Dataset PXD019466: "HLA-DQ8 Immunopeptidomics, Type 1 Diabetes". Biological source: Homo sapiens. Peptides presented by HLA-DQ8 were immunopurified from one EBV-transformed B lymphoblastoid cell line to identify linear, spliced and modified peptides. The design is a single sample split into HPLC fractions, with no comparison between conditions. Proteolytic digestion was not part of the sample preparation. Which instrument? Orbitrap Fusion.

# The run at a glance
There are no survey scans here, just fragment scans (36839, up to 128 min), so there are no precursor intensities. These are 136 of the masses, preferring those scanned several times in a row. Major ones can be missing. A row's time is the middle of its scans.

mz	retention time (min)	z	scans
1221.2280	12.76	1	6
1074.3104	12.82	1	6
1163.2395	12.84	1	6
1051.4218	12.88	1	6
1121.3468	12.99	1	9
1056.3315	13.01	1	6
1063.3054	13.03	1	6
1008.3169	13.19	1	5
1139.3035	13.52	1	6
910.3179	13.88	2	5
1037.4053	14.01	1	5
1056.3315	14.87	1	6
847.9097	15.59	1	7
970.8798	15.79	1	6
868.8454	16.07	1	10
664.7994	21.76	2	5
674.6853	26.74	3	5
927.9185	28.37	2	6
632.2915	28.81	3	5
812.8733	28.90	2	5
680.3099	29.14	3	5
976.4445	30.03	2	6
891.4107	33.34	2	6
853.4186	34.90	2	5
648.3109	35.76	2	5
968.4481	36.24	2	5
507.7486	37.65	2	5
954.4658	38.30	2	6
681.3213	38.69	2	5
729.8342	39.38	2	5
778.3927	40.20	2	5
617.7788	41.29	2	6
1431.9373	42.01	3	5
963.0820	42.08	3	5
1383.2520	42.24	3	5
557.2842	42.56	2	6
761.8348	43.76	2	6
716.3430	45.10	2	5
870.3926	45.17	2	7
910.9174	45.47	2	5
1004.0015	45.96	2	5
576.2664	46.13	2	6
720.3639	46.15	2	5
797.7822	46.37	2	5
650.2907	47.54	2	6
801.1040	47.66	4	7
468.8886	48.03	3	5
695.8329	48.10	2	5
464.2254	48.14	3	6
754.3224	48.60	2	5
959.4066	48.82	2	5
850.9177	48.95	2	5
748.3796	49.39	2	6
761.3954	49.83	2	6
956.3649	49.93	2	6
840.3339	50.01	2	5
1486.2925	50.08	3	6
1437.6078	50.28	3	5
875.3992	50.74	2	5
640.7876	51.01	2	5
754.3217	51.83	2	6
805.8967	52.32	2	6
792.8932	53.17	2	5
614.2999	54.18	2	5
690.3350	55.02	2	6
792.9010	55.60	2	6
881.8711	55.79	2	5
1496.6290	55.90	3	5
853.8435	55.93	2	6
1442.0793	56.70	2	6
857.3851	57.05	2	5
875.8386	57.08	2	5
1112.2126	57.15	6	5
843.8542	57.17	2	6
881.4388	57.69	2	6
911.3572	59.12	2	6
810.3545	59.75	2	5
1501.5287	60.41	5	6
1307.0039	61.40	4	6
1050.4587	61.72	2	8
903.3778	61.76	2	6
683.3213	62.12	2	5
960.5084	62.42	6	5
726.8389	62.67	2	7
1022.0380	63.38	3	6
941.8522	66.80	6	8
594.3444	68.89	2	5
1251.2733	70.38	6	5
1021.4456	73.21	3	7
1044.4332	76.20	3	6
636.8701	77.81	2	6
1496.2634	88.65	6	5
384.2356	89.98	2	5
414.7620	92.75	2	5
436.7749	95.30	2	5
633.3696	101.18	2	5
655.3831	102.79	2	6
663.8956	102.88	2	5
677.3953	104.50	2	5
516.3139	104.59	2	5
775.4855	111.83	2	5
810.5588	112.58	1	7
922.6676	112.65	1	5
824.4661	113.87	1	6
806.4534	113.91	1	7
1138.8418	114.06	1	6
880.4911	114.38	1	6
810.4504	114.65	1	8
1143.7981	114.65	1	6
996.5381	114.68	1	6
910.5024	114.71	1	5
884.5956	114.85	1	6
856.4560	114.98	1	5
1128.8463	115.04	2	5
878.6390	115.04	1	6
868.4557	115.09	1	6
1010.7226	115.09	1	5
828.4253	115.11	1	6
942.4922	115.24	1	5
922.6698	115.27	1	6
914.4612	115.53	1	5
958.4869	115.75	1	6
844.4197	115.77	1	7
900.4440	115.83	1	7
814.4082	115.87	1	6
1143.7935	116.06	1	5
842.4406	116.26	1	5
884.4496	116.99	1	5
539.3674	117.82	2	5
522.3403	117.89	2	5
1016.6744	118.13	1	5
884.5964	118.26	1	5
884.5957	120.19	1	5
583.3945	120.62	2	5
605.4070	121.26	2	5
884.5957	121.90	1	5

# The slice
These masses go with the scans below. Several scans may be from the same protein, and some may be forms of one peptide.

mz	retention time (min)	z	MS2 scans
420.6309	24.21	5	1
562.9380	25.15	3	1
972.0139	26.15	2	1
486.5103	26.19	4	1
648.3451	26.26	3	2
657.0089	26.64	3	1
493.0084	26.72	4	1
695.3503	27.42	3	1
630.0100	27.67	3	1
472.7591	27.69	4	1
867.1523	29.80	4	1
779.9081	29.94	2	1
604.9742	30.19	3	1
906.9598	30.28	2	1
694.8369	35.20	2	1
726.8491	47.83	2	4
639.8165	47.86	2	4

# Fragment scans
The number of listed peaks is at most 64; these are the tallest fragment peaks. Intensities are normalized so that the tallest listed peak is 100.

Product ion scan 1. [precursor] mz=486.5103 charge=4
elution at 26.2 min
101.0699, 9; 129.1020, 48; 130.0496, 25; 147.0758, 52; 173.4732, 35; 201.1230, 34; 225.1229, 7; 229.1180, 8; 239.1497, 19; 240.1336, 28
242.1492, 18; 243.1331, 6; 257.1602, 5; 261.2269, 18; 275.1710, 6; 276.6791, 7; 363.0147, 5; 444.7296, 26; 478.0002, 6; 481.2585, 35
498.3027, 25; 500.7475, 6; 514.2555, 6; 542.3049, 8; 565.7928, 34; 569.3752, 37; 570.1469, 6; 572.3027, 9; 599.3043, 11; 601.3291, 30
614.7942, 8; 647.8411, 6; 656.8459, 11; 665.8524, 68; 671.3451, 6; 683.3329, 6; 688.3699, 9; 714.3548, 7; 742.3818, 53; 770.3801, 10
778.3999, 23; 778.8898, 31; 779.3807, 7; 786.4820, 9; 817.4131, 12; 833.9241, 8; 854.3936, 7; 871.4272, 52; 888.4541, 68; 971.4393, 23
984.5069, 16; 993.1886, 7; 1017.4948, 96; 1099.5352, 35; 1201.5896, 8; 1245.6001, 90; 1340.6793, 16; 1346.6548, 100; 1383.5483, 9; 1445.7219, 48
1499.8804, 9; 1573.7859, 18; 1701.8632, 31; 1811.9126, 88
Explained peaks: y11+ (1346.6548), y8+ (1017.4948), y10+ (1245.6001), y15-H2O+ (1811.9126), y7+ (888.4541), y1+ (147.0758), y7-NH3+ (871.4272), y12+ (1445.7219), internal VT (201.1230), y9++ (565.7928), y14+ (1701.8632), y7++ (444.7296), y1-NH3+ (130.0496), b4+ (498.3027), y13+ (1573.7859), b2+ (242.1492), y6+ (817.4131), y5+ (688.3699), Imm-Q (101.0699), internal REQK (542.3049), y10-NH3++ (614.7942), internal DL (229.1180), y12-H2O++ (714.3548), b2-NH3+ (225.1229), internal LE (243.1331), y5-NH3+ (671.3451), y2+ (275.1710), y4-H2O+ (514.2555), y2-H2O+ (257.1602)
Potential peptides:
#1 LQKQVTDLEAEREQKQ, high
From: TNFAIP3-interacting protein 1 (TNIP1, Q15025)

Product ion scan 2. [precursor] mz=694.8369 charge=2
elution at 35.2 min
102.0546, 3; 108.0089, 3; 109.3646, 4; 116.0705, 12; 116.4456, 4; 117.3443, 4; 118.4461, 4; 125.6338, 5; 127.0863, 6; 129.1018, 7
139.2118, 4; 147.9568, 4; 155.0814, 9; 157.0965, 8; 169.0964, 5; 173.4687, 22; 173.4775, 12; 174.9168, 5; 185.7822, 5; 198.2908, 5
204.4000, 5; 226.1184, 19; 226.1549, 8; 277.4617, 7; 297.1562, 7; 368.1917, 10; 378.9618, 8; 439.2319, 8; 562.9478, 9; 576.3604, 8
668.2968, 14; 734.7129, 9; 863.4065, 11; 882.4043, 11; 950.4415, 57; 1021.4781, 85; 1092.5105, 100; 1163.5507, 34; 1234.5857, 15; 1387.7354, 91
Explained peaks: y10+ (1092.5105), y9+ (1021.4781), y8+ (950.4415), y11+ (1163.5507), b3+ (226.1184), y12+ (1234.5857), y7+ (863.4065), b5+ (368.1917), b2+ (155.0814), b6+ (439.2319), b4+ (297.1562), a2+ (127.0863), internal PA (169.0964), Imm-E (102.0546)
Potential peptides:
#1 GPAAAASSLERETE, fairly high
From: Protein transport protein Sec16A (SEC16A, O15027)

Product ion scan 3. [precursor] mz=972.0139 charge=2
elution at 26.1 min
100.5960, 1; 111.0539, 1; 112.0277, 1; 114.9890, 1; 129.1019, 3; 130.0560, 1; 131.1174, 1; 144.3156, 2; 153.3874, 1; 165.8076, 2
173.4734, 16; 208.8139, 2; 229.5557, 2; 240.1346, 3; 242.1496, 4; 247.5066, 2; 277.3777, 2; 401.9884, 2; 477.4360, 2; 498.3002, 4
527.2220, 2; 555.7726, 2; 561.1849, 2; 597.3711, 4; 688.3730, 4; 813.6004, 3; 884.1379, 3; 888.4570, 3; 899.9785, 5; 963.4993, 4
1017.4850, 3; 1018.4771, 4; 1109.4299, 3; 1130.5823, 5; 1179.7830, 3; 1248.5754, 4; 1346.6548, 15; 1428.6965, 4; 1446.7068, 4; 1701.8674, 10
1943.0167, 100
The same neutral mass as scan 1, in a different charge state and at about the same time. Recurring here: scan 1's b2+, b4+, y5+, y7+, y8+, y11+ and y14+.
Explained peaks: parent+ (1943.0167), y11+ (1346.6548), y14+ (1701.8674), y9+ (1130.5823), y12-NH3+ (1428.6965), y5+ (688.3730), parent-NH3++ (963.4993), b5+ (597.3711), b4+ (498.3002), b2+ (242.1496), y8+ (1017.4850), y7+ (888.4570)
Potential peptides:
#1 LQKQVTDLEAEREQKQ, fairly high
From: TNFAIP3-interacting protein 1 (TNIP1, Q15025)

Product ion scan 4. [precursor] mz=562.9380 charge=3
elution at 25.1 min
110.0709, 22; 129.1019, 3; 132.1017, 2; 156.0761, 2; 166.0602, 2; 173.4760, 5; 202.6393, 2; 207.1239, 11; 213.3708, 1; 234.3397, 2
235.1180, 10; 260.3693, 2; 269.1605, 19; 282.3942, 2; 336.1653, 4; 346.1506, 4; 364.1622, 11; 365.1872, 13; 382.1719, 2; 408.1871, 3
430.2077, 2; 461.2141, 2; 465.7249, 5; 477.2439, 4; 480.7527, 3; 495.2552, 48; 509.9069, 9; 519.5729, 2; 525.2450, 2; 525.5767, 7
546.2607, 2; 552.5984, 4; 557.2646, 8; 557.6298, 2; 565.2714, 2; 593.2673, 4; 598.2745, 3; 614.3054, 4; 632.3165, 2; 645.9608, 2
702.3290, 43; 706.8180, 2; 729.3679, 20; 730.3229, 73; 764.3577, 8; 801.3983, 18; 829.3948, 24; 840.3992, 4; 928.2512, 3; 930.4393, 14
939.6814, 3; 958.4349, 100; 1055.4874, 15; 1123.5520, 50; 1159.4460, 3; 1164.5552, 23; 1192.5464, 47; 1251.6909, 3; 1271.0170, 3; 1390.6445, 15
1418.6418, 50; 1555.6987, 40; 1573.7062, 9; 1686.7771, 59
Explained peaks: b8+ (958.4349), b6+ (730.3229), b12+ (1418.6418), y4+ (495.2552), b10+ (1192.5464), a6+ (702.3290), b13+ (1555.6987), b7+ (829.3948), a10+ (1164.5552), Imm-H (110.0709), y6+ (729.3679), y2+ (269.1605), a7+ (801.3983), b9+ (1055.4874), a12+ (1390.6445), a8+ (930.4393), y6++ (365.1872), internal PH-CO (207.1239), internal EPH (364.1622), internal PH (235.1180), parent-NH3+++ (557.2646), y7-H2O+ (840.3992), y5-H2O+ (614.3054), internal EPH-H2O (346.1506), y4-H2O+ (477.2439), b5+ (593.2673), internal PHPEH (598.2745), b4+ (430.2077), y5+ (632.3165), internal EPHP (461.2141), a5+ (565.2714), y1+ (132.1017)
Potential peptides:
#1 SGERYHVEPHPEHL, high
From: TNFAIP3-interacting protein 1 (TNIP1, Q15025)

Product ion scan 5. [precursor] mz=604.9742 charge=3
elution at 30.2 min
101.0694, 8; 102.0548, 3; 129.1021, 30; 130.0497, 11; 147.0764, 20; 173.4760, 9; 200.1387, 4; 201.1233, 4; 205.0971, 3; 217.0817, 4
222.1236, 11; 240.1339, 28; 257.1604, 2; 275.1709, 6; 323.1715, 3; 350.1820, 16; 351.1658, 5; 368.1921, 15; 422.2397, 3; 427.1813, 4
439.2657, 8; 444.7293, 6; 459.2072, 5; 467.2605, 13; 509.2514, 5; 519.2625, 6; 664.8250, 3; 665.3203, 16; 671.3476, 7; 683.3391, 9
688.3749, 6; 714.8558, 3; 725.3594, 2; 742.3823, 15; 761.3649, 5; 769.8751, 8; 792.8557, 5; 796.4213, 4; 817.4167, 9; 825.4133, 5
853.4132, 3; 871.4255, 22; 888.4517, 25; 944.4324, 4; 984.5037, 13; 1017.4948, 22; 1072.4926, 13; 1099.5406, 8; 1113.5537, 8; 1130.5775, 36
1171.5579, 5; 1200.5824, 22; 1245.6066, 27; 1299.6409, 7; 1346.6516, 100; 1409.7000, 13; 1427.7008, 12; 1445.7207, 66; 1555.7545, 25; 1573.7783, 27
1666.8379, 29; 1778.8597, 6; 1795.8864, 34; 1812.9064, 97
Compared with scan 1, this peptide measures about 130.11 Da lighter. The peaks in common include that scan's y6+, y7+, y7++, y8+, y10+, y11+, y12+ and y13+. Shifted by that mass: that scan's b4+ to 368.1921 (b3+ here).
Explained peaks: y11+ (1346.6516), parent+ (1812.9064), y12+ (1445.7207), y9+ (1130.5775), b14+ (1666.8379), b2+ (240.1339), y13+ (1573.7783), y10+ (1245.6066), y7+ (888.4517), y8+ (1017.4948), y7-NH3+ (871.4255), y1+ (147.0764), b3-H2O+ (350.1820), b6-H2O+ (665.3203), b3+ (368.1921), b4+ (467.2605), y12-H2O+ (1427.7008), b2-H2O+ (222.1236), y1-NH3+ (130.0497), b6+ (683.3391), y6+ (817.4167), Imm-Q (101.0694), b13++ (769.8751), y9-NH3+ (1113.5537), a4+ (439.2657), y5-NH3+ (671.3476), y5+ (688.3749), y7++ (444.7293), y2+ (275.1709), b3-NH3+ (351.1658), y8++ (509.2514), b14-NH3++ (825.4133), b13-NH3++ (761.3649), internal TDLE (459.2072), b7+ (796.4213), internal VT (201.1233), internal TD (217.0817), y11-H2O++ (664.8250), y12-NH3++ (714.8558), Imm-E (102.0548), y2-H2O+ (257.1604)
Potential peptides:
#1 (-17.03)-QKQVTDLEAEREQKQ, high
From: TNFAIP3-interacting protein 1 (TNIP1, Q15025)

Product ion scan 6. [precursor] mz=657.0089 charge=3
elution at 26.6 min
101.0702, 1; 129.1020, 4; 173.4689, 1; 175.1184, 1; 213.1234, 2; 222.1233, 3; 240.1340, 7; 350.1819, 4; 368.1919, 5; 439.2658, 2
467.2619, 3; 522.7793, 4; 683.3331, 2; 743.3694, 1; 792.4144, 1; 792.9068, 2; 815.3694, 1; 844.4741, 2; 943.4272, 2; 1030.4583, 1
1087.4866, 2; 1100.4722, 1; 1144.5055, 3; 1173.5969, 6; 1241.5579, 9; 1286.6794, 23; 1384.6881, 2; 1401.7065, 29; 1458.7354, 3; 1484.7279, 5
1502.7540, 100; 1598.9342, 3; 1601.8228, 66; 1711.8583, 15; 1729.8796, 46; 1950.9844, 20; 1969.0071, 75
Against scan 5, the neutral mass is about 156.10 Da heavier. Recurring here: that scan's b2+, b3+, b4+ and b6+. Shifted by that mass, divided by the ion's charge: that scan's y5+ to 844.4741 (y6+ here), y7++ to 522.7793 (y8++ here), y8+ to 1173.5969 (y9+ here), y9+ to 1286.6794 (y10+ here), y10+ to 1401.7065 (y11+ here).
Explained peaks: y12+ (1502.7540), parent+ (1969.0071), y13+ (1601.8228), y14+ (1729.8796), y11+ (1401.7065), y10+ (1286.6794), y14-H2O+ (1711.8583), b2+ (240.1340), y9+ (1173.5969), b3+ (368.1919), b3-H2O+ (350.1819), y8++ (522.7793), b4+ (467.2619), b2-H2O+ (222.1233), y11-NH3+ (1384.6881), a4+ (439.2658), y13-NH3++ (792.9068), y6+ (844.4741), b6+ (683.3331), Imm-Q (101.0702), y12-NH3++ (743.3694), y1+ (175.1184), y13-H2O++ (792.4144)
Potential peptides:
#1 (-17.03)-QKQVTDLEAEREQKQR, high
From: TNFAIP3-interacting protein 1 (TNIP1, Q15025)
Apparently also in the isolation window: APGGSGAGEERMPP (2+, m/z 656.80): y2+ (213.1234), y7+ (815.3694), y9+ (943.4272), y10+ (1030.4583), y11+ (1087.4866), b12+ (1100.4722), y12+ (1144.5055), y13+ (1241.5579)

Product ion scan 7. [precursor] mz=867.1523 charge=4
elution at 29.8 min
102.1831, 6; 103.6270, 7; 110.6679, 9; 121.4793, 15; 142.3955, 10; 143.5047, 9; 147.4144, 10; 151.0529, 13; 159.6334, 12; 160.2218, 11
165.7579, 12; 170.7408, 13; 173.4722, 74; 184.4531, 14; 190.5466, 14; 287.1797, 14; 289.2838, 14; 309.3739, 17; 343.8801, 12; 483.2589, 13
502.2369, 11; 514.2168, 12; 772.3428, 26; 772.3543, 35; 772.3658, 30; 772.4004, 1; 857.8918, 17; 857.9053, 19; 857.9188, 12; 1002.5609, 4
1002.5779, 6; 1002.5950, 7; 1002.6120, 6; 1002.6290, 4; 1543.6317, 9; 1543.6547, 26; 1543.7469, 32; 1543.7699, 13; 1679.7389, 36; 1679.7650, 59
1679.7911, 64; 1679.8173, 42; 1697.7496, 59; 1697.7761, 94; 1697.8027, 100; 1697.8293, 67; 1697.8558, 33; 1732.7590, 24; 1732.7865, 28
Explained peaks: no assignments
Potential peptides: not identified

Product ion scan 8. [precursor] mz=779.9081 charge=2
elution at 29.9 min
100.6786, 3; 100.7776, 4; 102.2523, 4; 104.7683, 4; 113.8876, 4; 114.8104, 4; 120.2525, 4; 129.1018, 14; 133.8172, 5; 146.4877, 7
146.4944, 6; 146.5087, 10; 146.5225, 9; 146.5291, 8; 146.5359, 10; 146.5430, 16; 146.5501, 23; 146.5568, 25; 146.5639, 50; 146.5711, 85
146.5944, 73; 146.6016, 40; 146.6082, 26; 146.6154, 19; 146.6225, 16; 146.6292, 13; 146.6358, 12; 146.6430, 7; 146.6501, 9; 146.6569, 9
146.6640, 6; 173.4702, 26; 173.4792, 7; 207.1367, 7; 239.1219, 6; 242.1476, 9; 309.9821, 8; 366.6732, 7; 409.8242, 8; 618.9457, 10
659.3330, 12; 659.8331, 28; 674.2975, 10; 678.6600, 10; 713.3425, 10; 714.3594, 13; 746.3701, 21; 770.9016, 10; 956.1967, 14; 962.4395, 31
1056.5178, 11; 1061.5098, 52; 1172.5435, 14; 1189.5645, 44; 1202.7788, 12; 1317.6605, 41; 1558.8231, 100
Compared with scan 1, the neutral mass is about 384.21 Da lighter. Shared peaks include that scan's b2+. Shifted by that mass: scan 1's y11+ to 962.4395 (y8+ here), y12+ to 1061.5098 (y9+ here), y13+ to 1189.5645 (y10+ here), y14+ to 1317.6605 (y11+ here).
Explained peaks: y9+ (1061.5098), y10+ (1189.5645), y11+ (1317.6605), y8+ (962.4395), y6+ (746.3701), y10-NH3+ (1172.5435), y12-H2O++ (714.3594), y11++ (659.3330), parent-H2O++ (770.9016), b2+ (242.1476)
Potential peptides:
#1 LQKQVTDLEAERE, fairly high
From: TNFAIP3-interacting protein 1 (TNIP1, Q15025)

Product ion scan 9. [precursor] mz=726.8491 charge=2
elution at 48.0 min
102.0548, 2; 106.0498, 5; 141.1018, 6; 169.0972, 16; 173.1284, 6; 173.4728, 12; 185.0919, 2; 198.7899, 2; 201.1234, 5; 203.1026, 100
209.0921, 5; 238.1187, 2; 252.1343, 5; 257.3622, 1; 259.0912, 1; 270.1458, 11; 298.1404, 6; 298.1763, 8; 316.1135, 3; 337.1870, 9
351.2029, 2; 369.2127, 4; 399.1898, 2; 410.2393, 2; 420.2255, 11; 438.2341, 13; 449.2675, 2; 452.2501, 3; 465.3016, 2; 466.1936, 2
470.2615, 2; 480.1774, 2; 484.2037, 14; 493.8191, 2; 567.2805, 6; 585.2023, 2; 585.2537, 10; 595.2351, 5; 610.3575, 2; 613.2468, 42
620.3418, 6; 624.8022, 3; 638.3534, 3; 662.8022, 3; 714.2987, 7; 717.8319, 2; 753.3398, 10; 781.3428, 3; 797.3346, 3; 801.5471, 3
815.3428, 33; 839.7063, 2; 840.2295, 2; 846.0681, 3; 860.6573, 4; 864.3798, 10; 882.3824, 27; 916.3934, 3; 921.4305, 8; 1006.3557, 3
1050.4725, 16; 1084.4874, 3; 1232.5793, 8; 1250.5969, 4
Explained peaks: y2+ (203.1026), internal PAEGEE (613.2468), y8+ (815.3428), internal PAEGE (484.2037), internal PAPAT (438.2341), internal PAT (270.1458), internal PAPA (337.1870), b13-H2O+ (1232.5793), b3+ (298.1763), b7-H2O+ (620.3418), a2+ (173.1284), internal PAE (298.1404), internal PATPAE (567.2805), internal PAT-H2O (252.1343), b2+ (201.1234), y1+ (106.0498), b13+ (1250.5969), b4+ (369.2127), y11+ (1084.4874), y9+ (916.3934), b7+ (638.3534), internal EGE (316.1135), y8-H2O+ (797.3346), internal TPAE (399.1898), Imm-E (102.0548), b4-H2O+ (351.2029), a7+ (610.3575), y2-H2O+ (185.0919)
Potential peptides:
#1 SLPAPATPAEGEEPS, high
From: NEDD4-like E3 ubiquitin-protein ligase WWP2 (WWP2, O00308)

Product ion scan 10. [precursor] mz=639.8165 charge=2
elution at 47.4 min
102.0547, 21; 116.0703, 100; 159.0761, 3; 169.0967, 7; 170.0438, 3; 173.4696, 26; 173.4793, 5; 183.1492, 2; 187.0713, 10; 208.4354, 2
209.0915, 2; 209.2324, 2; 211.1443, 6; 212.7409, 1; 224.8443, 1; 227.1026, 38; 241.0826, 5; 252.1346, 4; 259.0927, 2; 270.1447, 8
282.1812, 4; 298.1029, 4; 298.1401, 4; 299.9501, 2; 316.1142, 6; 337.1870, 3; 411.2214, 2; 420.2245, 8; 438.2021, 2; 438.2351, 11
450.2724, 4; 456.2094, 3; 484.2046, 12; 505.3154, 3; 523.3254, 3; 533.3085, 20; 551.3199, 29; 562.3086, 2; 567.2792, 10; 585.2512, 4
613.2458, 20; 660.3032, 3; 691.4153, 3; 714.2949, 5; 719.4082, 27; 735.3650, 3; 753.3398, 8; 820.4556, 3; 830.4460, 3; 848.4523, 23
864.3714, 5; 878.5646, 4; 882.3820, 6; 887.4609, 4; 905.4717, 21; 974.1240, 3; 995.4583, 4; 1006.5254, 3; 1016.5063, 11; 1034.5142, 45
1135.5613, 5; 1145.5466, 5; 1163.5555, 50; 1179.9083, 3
Explained peaks: y1+ (116.0703), b12+ (1163.5555), b11+ (1034.5142), y2-H2O+ (227.1026), b6+ (551.3199), b8+ (719.4082), b9+ (848.4523), b10+ (905.4717), Imm-E (102.0547), b6-H2O+ (533.3085), y6-H2O+ (613.2458), internal PAEGE (484.2046), internal PAPAT (438.2351), b11-H2O+ (1016.5063), internal EG (187.0713), internal PATPAE (567.2792), internal PAT (270.1447), internal PA (169.0967), internal EGE (316.1142), b2+ (211.1443), y9-H2O+ (882.3820), b12-H2O+ (1145.5466), a12+ (1135.5613), internal EE-H2O (241.0826), internal EGE-H2O (298.1029), b10-H2O+ (887.4609), internal PAE (298.1401), internal PAT-H2O (252.1346), b3+ (282.1812), b5+ (450.2724), a8+ (691.4153), a9+ (820.4556), a11+ (1006.5254), internal EG-CO (159.0761), b9-H2O+ (830.4460), a6+ (523.3254), internal PAPA (337.1870), a2+ (183.1492), internal EE (259.0927)
Potential peptides:
#1 LPAPATPAEGEEP, high
From: NEDD4-like E3 ubiquitin-protein ligase WWP2 (WWP2, O00308)

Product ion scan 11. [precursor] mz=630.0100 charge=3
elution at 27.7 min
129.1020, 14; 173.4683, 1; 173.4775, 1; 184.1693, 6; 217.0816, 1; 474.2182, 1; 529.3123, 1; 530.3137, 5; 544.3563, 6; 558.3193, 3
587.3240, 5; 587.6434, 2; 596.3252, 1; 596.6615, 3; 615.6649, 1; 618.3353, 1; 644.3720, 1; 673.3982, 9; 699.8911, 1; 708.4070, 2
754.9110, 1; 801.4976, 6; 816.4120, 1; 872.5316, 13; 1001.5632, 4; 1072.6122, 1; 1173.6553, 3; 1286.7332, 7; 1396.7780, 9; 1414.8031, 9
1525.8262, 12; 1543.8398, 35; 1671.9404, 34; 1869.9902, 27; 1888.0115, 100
Explained peaks: parent+ (1888.0115), y13+ (1543.8398), y14+ (1671.9404), y1-H2O+ (129.1020), y7+ (872.5316), y13-H2O+ (1525.8262), y5+ (673.3982), y12+ (1414.8031), y12-H2O+ (1396.7780), y11+ (1286.7332), y6+ (801.4976), y4+ (544.3563), y10++ (587.3240), y8+ (1001.5632), y15+++ isotope (596.6615), y10+ (1173.6553), y15+++ (596.3252), y9+ (1072.6122), b4+ (474.2182), b7+ (816.4120), b2+ (217.0816)
Potential peptides:
#1 TDKEQLTAEAKELRQK, high
From: TNFAIP3-interacting protein 1 (TNIP1, Q15025)

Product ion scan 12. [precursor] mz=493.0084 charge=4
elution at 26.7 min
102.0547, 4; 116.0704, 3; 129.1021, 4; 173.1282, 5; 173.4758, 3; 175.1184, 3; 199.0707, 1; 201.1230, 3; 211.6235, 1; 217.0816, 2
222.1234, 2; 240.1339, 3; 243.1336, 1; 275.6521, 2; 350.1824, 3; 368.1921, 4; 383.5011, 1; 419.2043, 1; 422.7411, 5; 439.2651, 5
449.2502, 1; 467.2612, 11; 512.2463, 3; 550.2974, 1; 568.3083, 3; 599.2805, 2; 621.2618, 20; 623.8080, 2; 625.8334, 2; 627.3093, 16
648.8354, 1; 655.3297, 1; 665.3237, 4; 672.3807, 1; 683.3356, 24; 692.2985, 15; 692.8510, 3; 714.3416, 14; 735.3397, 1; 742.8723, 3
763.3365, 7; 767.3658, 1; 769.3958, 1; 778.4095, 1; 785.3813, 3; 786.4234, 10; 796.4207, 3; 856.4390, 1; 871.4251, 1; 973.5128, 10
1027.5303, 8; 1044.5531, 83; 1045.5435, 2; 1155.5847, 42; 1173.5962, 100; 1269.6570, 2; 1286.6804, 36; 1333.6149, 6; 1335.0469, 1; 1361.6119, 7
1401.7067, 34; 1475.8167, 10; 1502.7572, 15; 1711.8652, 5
Same neutral mass as scan 6, at another charge and at about the same time. Shared peaks include that scan's b3+, b4+, b6+, y1+, y9+, y10+, y11+ and y12+.
Explained peaks: y9+ (1173.5962), y8+ (1044.5531), y9-H2O+ (1155.5847), y10+ (1286.6804), y11+ (1401.7067), b6+ (683.3356), y12+ (1502.7572), b4+ (467.2612), y7+ (973.5128), y8-NH3+ (1027.5303), y6++ (422.7411), internal VT-CO (173.1282), y14-H2O+ (1711.8652), a4+ (439.2651), b6-H2O+ (665.3237), b3+ (368.1921), Imm-E (102.0547), y12-H2O++ (742.8723), b5+ (568.3083), y1+ (175.1184), b2+ (240.1339), internal VT (201.1230), b3-H2O+ (350.1824), b7+ (796.4207), b5-H2O++ (275.6521), internal TD (217.0816), y10-NH3+ (1269.6570), b2-H2O+ (222.1234), b5-H2O+ (550.2974), b7-H2O+ (778.4095), internal LE (243.1336), y14-H2O++ (856.4390), internal TD-H2O (199.0707), b4-H2O+ (449.2502)
Potential peptides:
#1 (-17.03)-QKQVTDLEAEREQKQR, high
From: TNFAIP3-interacting protein 1 (TNIP1, Q15025)
Apparently also in the isolation window: RFDSDAASPREEP (3+, m/z 492.90): y1+ (116.0704), b3+ (419.2043), b5+ (621.2618), y5+ (627.3093), b6+ (692.2985), y6+ (714.3416), b7+ (763.3365), y7+ (785.3813), b12+ (1361.6119)

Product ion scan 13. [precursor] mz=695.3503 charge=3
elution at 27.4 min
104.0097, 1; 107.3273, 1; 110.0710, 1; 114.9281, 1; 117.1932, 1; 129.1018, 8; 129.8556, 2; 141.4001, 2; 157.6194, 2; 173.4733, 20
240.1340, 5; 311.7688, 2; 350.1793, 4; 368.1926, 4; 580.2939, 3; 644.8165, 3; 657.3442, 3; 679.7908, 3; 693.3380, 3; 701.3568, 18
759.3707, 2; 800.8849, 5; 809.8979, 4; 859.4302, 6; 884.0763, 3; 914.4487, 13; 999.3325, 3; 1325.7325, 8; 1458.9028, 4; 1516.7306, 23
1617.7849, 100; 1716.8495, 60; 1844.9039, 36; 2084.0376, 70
Against scan 6, the neutral mass is about 115.02 Da heavier. The peaks in common include that scan's b2+ and b3+. Shifted by that mass, divided by the ion's charge: that scan's y8++ to 580.2939 (y9++ here), y11+ to 1516.7306 (y12+ here), y12+ to 1617.7849 (y13+ here), y13+ to 1716.8495 (y14+ here), y14+ to 1844.9039 (y15+ here).
Explained peaks: y13+ (1617.7849), parent+ (2084.0376), y14+ (1716.8495), y15+ (1844.9039), y12+ (1516.7306), y11++ (701.3568), y15-NH3++ (914.4487), b2+ (240.1340), y13-NH3++ (800.8849), b3+ (368.1926), b3-H2O+ (350.1793), y10++ (644.8165), y9++ (580.2939)
Potential peptides:
#1 (-17.03)-QKQVTDLEAEREQKQRD, fairly high
From: TNFAIP3-interacting protein 1 (TNIP1, Q15025)

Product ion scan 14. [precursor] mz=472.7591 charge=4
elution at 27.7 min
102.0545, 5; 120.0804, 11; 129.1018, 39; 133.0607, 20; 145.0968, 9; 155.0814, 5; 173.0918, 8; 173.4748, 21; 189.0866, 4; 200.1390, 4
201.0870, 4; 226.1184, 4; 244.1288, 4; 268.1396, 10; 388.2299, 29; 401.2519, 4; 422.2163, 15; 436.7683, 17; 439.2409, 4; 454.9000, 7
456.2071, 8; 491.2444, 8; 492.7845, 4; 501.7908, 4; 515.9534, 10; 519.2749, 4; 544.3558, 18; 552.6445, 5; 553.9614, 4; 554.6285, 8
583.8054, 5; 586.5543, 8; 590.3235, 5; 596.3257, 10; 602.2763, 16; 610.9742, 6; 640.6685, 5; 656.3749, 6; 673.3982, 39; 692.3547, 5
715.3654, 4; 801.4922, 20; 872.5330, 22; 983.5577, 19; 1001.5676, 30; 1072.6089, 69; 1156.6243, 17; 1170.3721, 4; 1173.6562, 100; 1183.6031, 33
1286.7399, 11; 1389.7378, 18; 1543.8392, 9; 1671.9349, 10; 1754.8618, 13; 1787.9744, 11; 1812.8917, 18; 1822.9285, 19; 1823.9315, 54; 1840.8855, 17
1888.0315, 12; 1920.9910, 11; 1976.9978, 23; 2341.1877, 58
Same neutral mass as scan 11, in a different charge state and at about the same time. Shared peaks include that scan's y7+, y8+, y9+, y10+, y11+, y13+, y14+ and y15+++.
Explained peaks: y10+ (1173.6562), y9+ (1072.6089), y1-H2O+ (129.1018), y5+ (673.3982), y8+ (1001.5676), y7+ (872.5330), y6+ (801.4922), y8-H2O+ (983.5577), y4+ (544.3558), y7++ (436.7683), y10-NH3+ (1156.6243), b5+ (602.2763), y11+ (1286.7399), y14+ (1671.9349), y15+++ (596.3257), y13+ (1543.8392), b3++ (173.0918), b4-H2O+ (456.2071), y5-NH3+ (656.3749), Imm-E (102.0545), y6++ (401.2519), b6+ (715.3654), internal DK (244.1288), internal AE (201.0870), internal AK (200.1390), a2+ (189.0866)
Potential peptides:
#1 TDKEQLTAEAKELRQK, high
From: TNFAIP3-interacting protein 1 (TNIP1, Q15025)

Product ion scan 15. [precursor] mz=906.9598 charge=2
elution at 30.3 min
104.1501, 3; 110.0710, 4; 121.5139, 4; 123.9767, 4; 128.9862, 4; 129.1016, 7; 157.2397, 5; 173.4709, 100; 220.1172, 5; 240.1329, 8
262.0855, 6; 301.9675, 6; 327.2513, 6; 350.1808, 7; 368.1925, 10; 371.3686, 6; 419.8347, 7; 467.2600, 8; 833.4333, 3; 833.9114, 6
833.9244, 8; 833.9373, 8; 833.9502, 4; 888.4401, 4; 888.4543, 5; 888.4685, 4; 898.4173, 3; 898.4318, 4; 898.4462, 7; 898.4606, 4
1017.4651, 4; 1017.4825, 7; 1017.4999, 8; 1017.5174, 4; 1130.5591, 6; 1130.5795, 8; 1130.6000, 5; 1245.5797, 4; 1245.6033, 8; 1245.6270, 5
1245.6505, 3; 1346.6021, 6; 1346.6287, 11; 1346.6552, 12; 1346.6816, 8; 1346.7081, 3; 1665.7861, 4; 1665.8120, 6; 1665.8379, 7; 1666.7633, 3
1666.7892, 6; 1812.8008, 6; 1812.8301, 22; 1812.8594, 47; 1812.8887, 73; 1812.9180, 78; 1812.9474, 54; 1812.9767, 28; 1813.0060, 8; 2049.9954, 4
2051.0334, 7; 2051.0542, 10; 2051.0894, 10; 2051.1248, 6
The same neutral mass as scan 5, at another charge and at about the same time. The peaks in common include that scan's b2+, b3+, b4+, y7+, y8+, y9+, y10+ and y11+.
Explained peaks: parent+ (1812.9180), y11+ (1346.6552), b3+ (368.1925), b4+ (467.2600), b2+ (240.1329), b14++ (833.9244), y10+ (1245.6033), y8+ (1017.4999), y9+ (1130.5795), b3-H2O+ (350.1808), parent-NH3++ (898.4462), y7+ (888.4543)
Potential peptides:
#1 (-17.03)-QKQVTDLEAEREQKQ, fairly high
From: TNFAIP3-interacting protein 1 (TNIP1, Q15025)

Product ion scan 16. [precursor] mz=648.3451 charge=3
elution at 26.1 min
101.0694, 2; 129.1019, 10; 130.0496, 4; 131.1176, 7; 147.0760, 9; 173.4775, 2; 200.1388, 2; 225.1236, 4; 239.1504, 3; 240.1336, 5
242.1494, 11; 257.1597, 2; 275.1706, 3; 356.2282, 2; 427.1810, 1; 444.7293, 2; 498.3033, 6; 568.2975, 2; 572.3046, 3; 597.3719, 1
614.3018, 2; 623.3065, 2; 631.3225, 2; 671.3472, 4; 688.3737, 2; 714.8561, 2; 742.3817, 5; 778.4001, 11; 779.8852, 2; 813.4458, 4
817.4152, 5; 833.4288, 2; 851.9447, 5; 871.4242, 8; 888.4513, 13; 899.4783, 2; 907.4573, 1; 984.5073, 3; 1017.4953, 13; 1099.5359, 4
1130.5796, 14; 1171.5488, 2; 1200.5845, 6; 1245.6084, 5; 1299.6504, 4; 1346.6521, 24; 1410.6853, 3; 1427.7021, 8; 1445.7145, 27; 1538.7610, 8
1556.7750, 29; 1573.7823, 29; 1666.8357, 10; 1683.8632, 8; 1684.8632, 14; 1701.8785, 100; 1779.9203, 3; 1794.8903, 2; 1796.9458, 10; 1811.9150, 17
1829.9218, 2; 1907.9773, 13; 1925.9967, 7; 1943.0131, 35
The same neutral mass as scan 3, at another charge and at about the same time. The peaks in common include scan 3's b4+, b5+, y5+, y7+, y8+, y9+, y11+ and y14+.
Explained peaks: y14+ (1701.8785), parent+ (1943.0131), y13+ (1573.7823), y12+ (1445.7145), y11+ (1346.6521), y15-H2O+ (1811.9150), y9+ (1130.5796), y14-H2O+ isotope (1684.8632), y7+ (888.4513), y8+ (1017.4953), b2+ (242.1494), b15+ (1796.9458), y1+ (147.0760), y14-H2O+ (1683.8632), y7-NH3+ (871.4242), y12-H2O+ (1427.7021), b4+ (498.3033), y10+ (1245.6084), y6+ (817.4152), b2-NH3+ (225.1236), b7+ (813.4458), y1-NH3+ (130.0496), y5-NH3+ (671.3472), y2+ (275.1706), b15-NH3+ (1779.9203), y15+ (1829.9218), y12-NH3++ (714.8561), y5+ (688.3737), y10++ (623.3065), y10-H2O++ (614.3018), y7++ (444.7293), internal KQV (356.2282), y2-H2O+ (257.1597), Imm-Q (101.0694), b5+ (597.3719)
Potential peptides:
#1 LQKQVTDLEAEREQKQ, high
From: TNFAIP3-interacting protein 1 (TNIP1, Q15025)

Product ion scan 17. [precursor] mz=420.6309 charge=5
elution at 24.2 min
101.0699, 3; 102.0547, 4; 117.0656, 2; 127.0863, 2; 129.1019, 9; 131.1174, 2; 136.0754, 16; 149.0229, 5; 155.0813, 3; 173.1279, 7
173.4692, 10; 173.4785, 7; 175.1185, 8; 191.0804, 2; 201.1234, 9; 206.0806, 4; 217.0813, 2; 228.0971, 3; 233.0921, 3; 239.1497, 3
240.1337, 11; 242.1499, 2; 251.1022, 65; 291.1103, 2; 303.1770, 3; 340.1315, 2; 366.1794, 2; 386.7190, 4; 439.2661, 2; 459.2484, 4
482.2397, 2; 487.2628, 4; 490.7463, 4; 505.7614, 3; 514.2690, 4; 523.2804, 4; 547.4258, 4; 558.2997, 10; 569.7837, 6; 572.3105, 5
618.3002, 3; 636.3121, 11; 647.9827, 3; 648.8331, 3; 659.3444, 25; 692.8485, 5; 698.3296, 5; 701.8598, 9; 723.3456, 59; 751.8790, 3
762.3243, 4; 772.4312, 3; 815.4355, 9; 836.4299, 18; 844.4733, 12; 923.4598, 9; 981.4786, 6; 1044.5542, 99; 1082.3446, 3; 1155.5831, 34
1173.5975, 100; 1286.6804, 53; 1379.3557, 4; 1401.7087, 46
Compared with scan 16, the neutral mass is about 156.10 Da heavier. Shared peaks include scan 16's b2+. Shifted by that mass: scan 16's y1+ to 303.1770 (y2+ here), y5+ to 844.4733 (y6+ here), y7+ to 1044.5542 (y8+ here), y8+ to 1173.5975 (y9+ here), y9+ to 1286.6804 (y10+ here).
Explained peaks: y9+ (1173.5975), y8+ (1044.5542), y10+ (1286.6804), y11+ (1401.7087), y9-H2O+ (1155.5831), y6+ (844.4733), internal VT (201.1234), y1+ (175.1185), internal VT-CO (173.1279), y11-NH3++ (692.8485), Imm-E (102.0547), y7++ (487.2628), b13+++ (514.2690), y2+ (303.1770), y12++ (751.8790), Imm-Q (101.0699), internal TD (217.0813), b2+ (242.1499)
Potential peptides:
#1 LQKQVTDLEAEREQKQR, high
From: TNFAIP3-interacting protein 1 (TNIP1, Q15025)

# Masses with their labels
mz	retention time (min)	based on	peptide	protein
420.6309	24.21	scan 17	LQKQVTDLEAEREQKQR	TNIP1
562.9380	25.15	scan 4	SGERYHVEPHPEHL	TNIP1
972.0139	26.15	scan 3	LQKQVTDLEAEREQKQ	TNIP1
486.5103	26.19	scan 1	LQKQVTDLEAEREQKQ	TNIP1
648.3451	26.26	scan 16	LQKQVTDLEAEREQKQ	TNIP1
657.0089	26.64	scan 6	(-17.03)-QKQVTDLEAEREQKQR	TNIP1
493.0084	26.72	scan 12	(-17.03)-QKQVTDLEAEREQKQR	TNIP1
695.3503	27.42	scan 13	(-17.03)-QKQVTDLEAEREQKQRD	TNIP1
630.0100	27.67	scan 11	TDKEQLTAEAKELRQK	TNIP1
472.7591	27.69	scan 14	TDKEQLTAEAKELRQK	TNIP1
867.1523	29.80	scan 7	unlabelled	-
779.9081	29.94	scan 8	LQKQVTDLEAERE	TNIP1
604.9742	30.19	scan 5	(-17.03)-QKQVTDLEAEREQKQ	TNIP1
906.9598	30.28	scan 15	(-17.03)-QKQVTDLEAEREQKQ	TNIP1
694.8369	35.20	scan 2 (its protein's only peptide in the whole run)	GPAAAASSLERETE	SEC16A (rests on one peptide)
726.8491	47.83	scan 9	SLPAPATPAEGEEPS	WWP2
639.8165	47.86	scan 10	LPAPATPAEGEEP	WWP2

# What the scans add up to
- Scans 1, 3, 4, 5, 6, 8, 11, 12, 13, 14, 15, 16 and 17: 8 peptides of TNFAIP3-interacting protein 1 (TNIP1, Q15025). These scans cover residues 345-362, 379-394 and 531-544 of its 636 residues.
- Scans 9 and 10: 2 peptides of NEDD4-like E3 ubiquitin-protein ligase WWP2 (WWP2, O00308). These scans cover residues 271-285 of its 870 residues.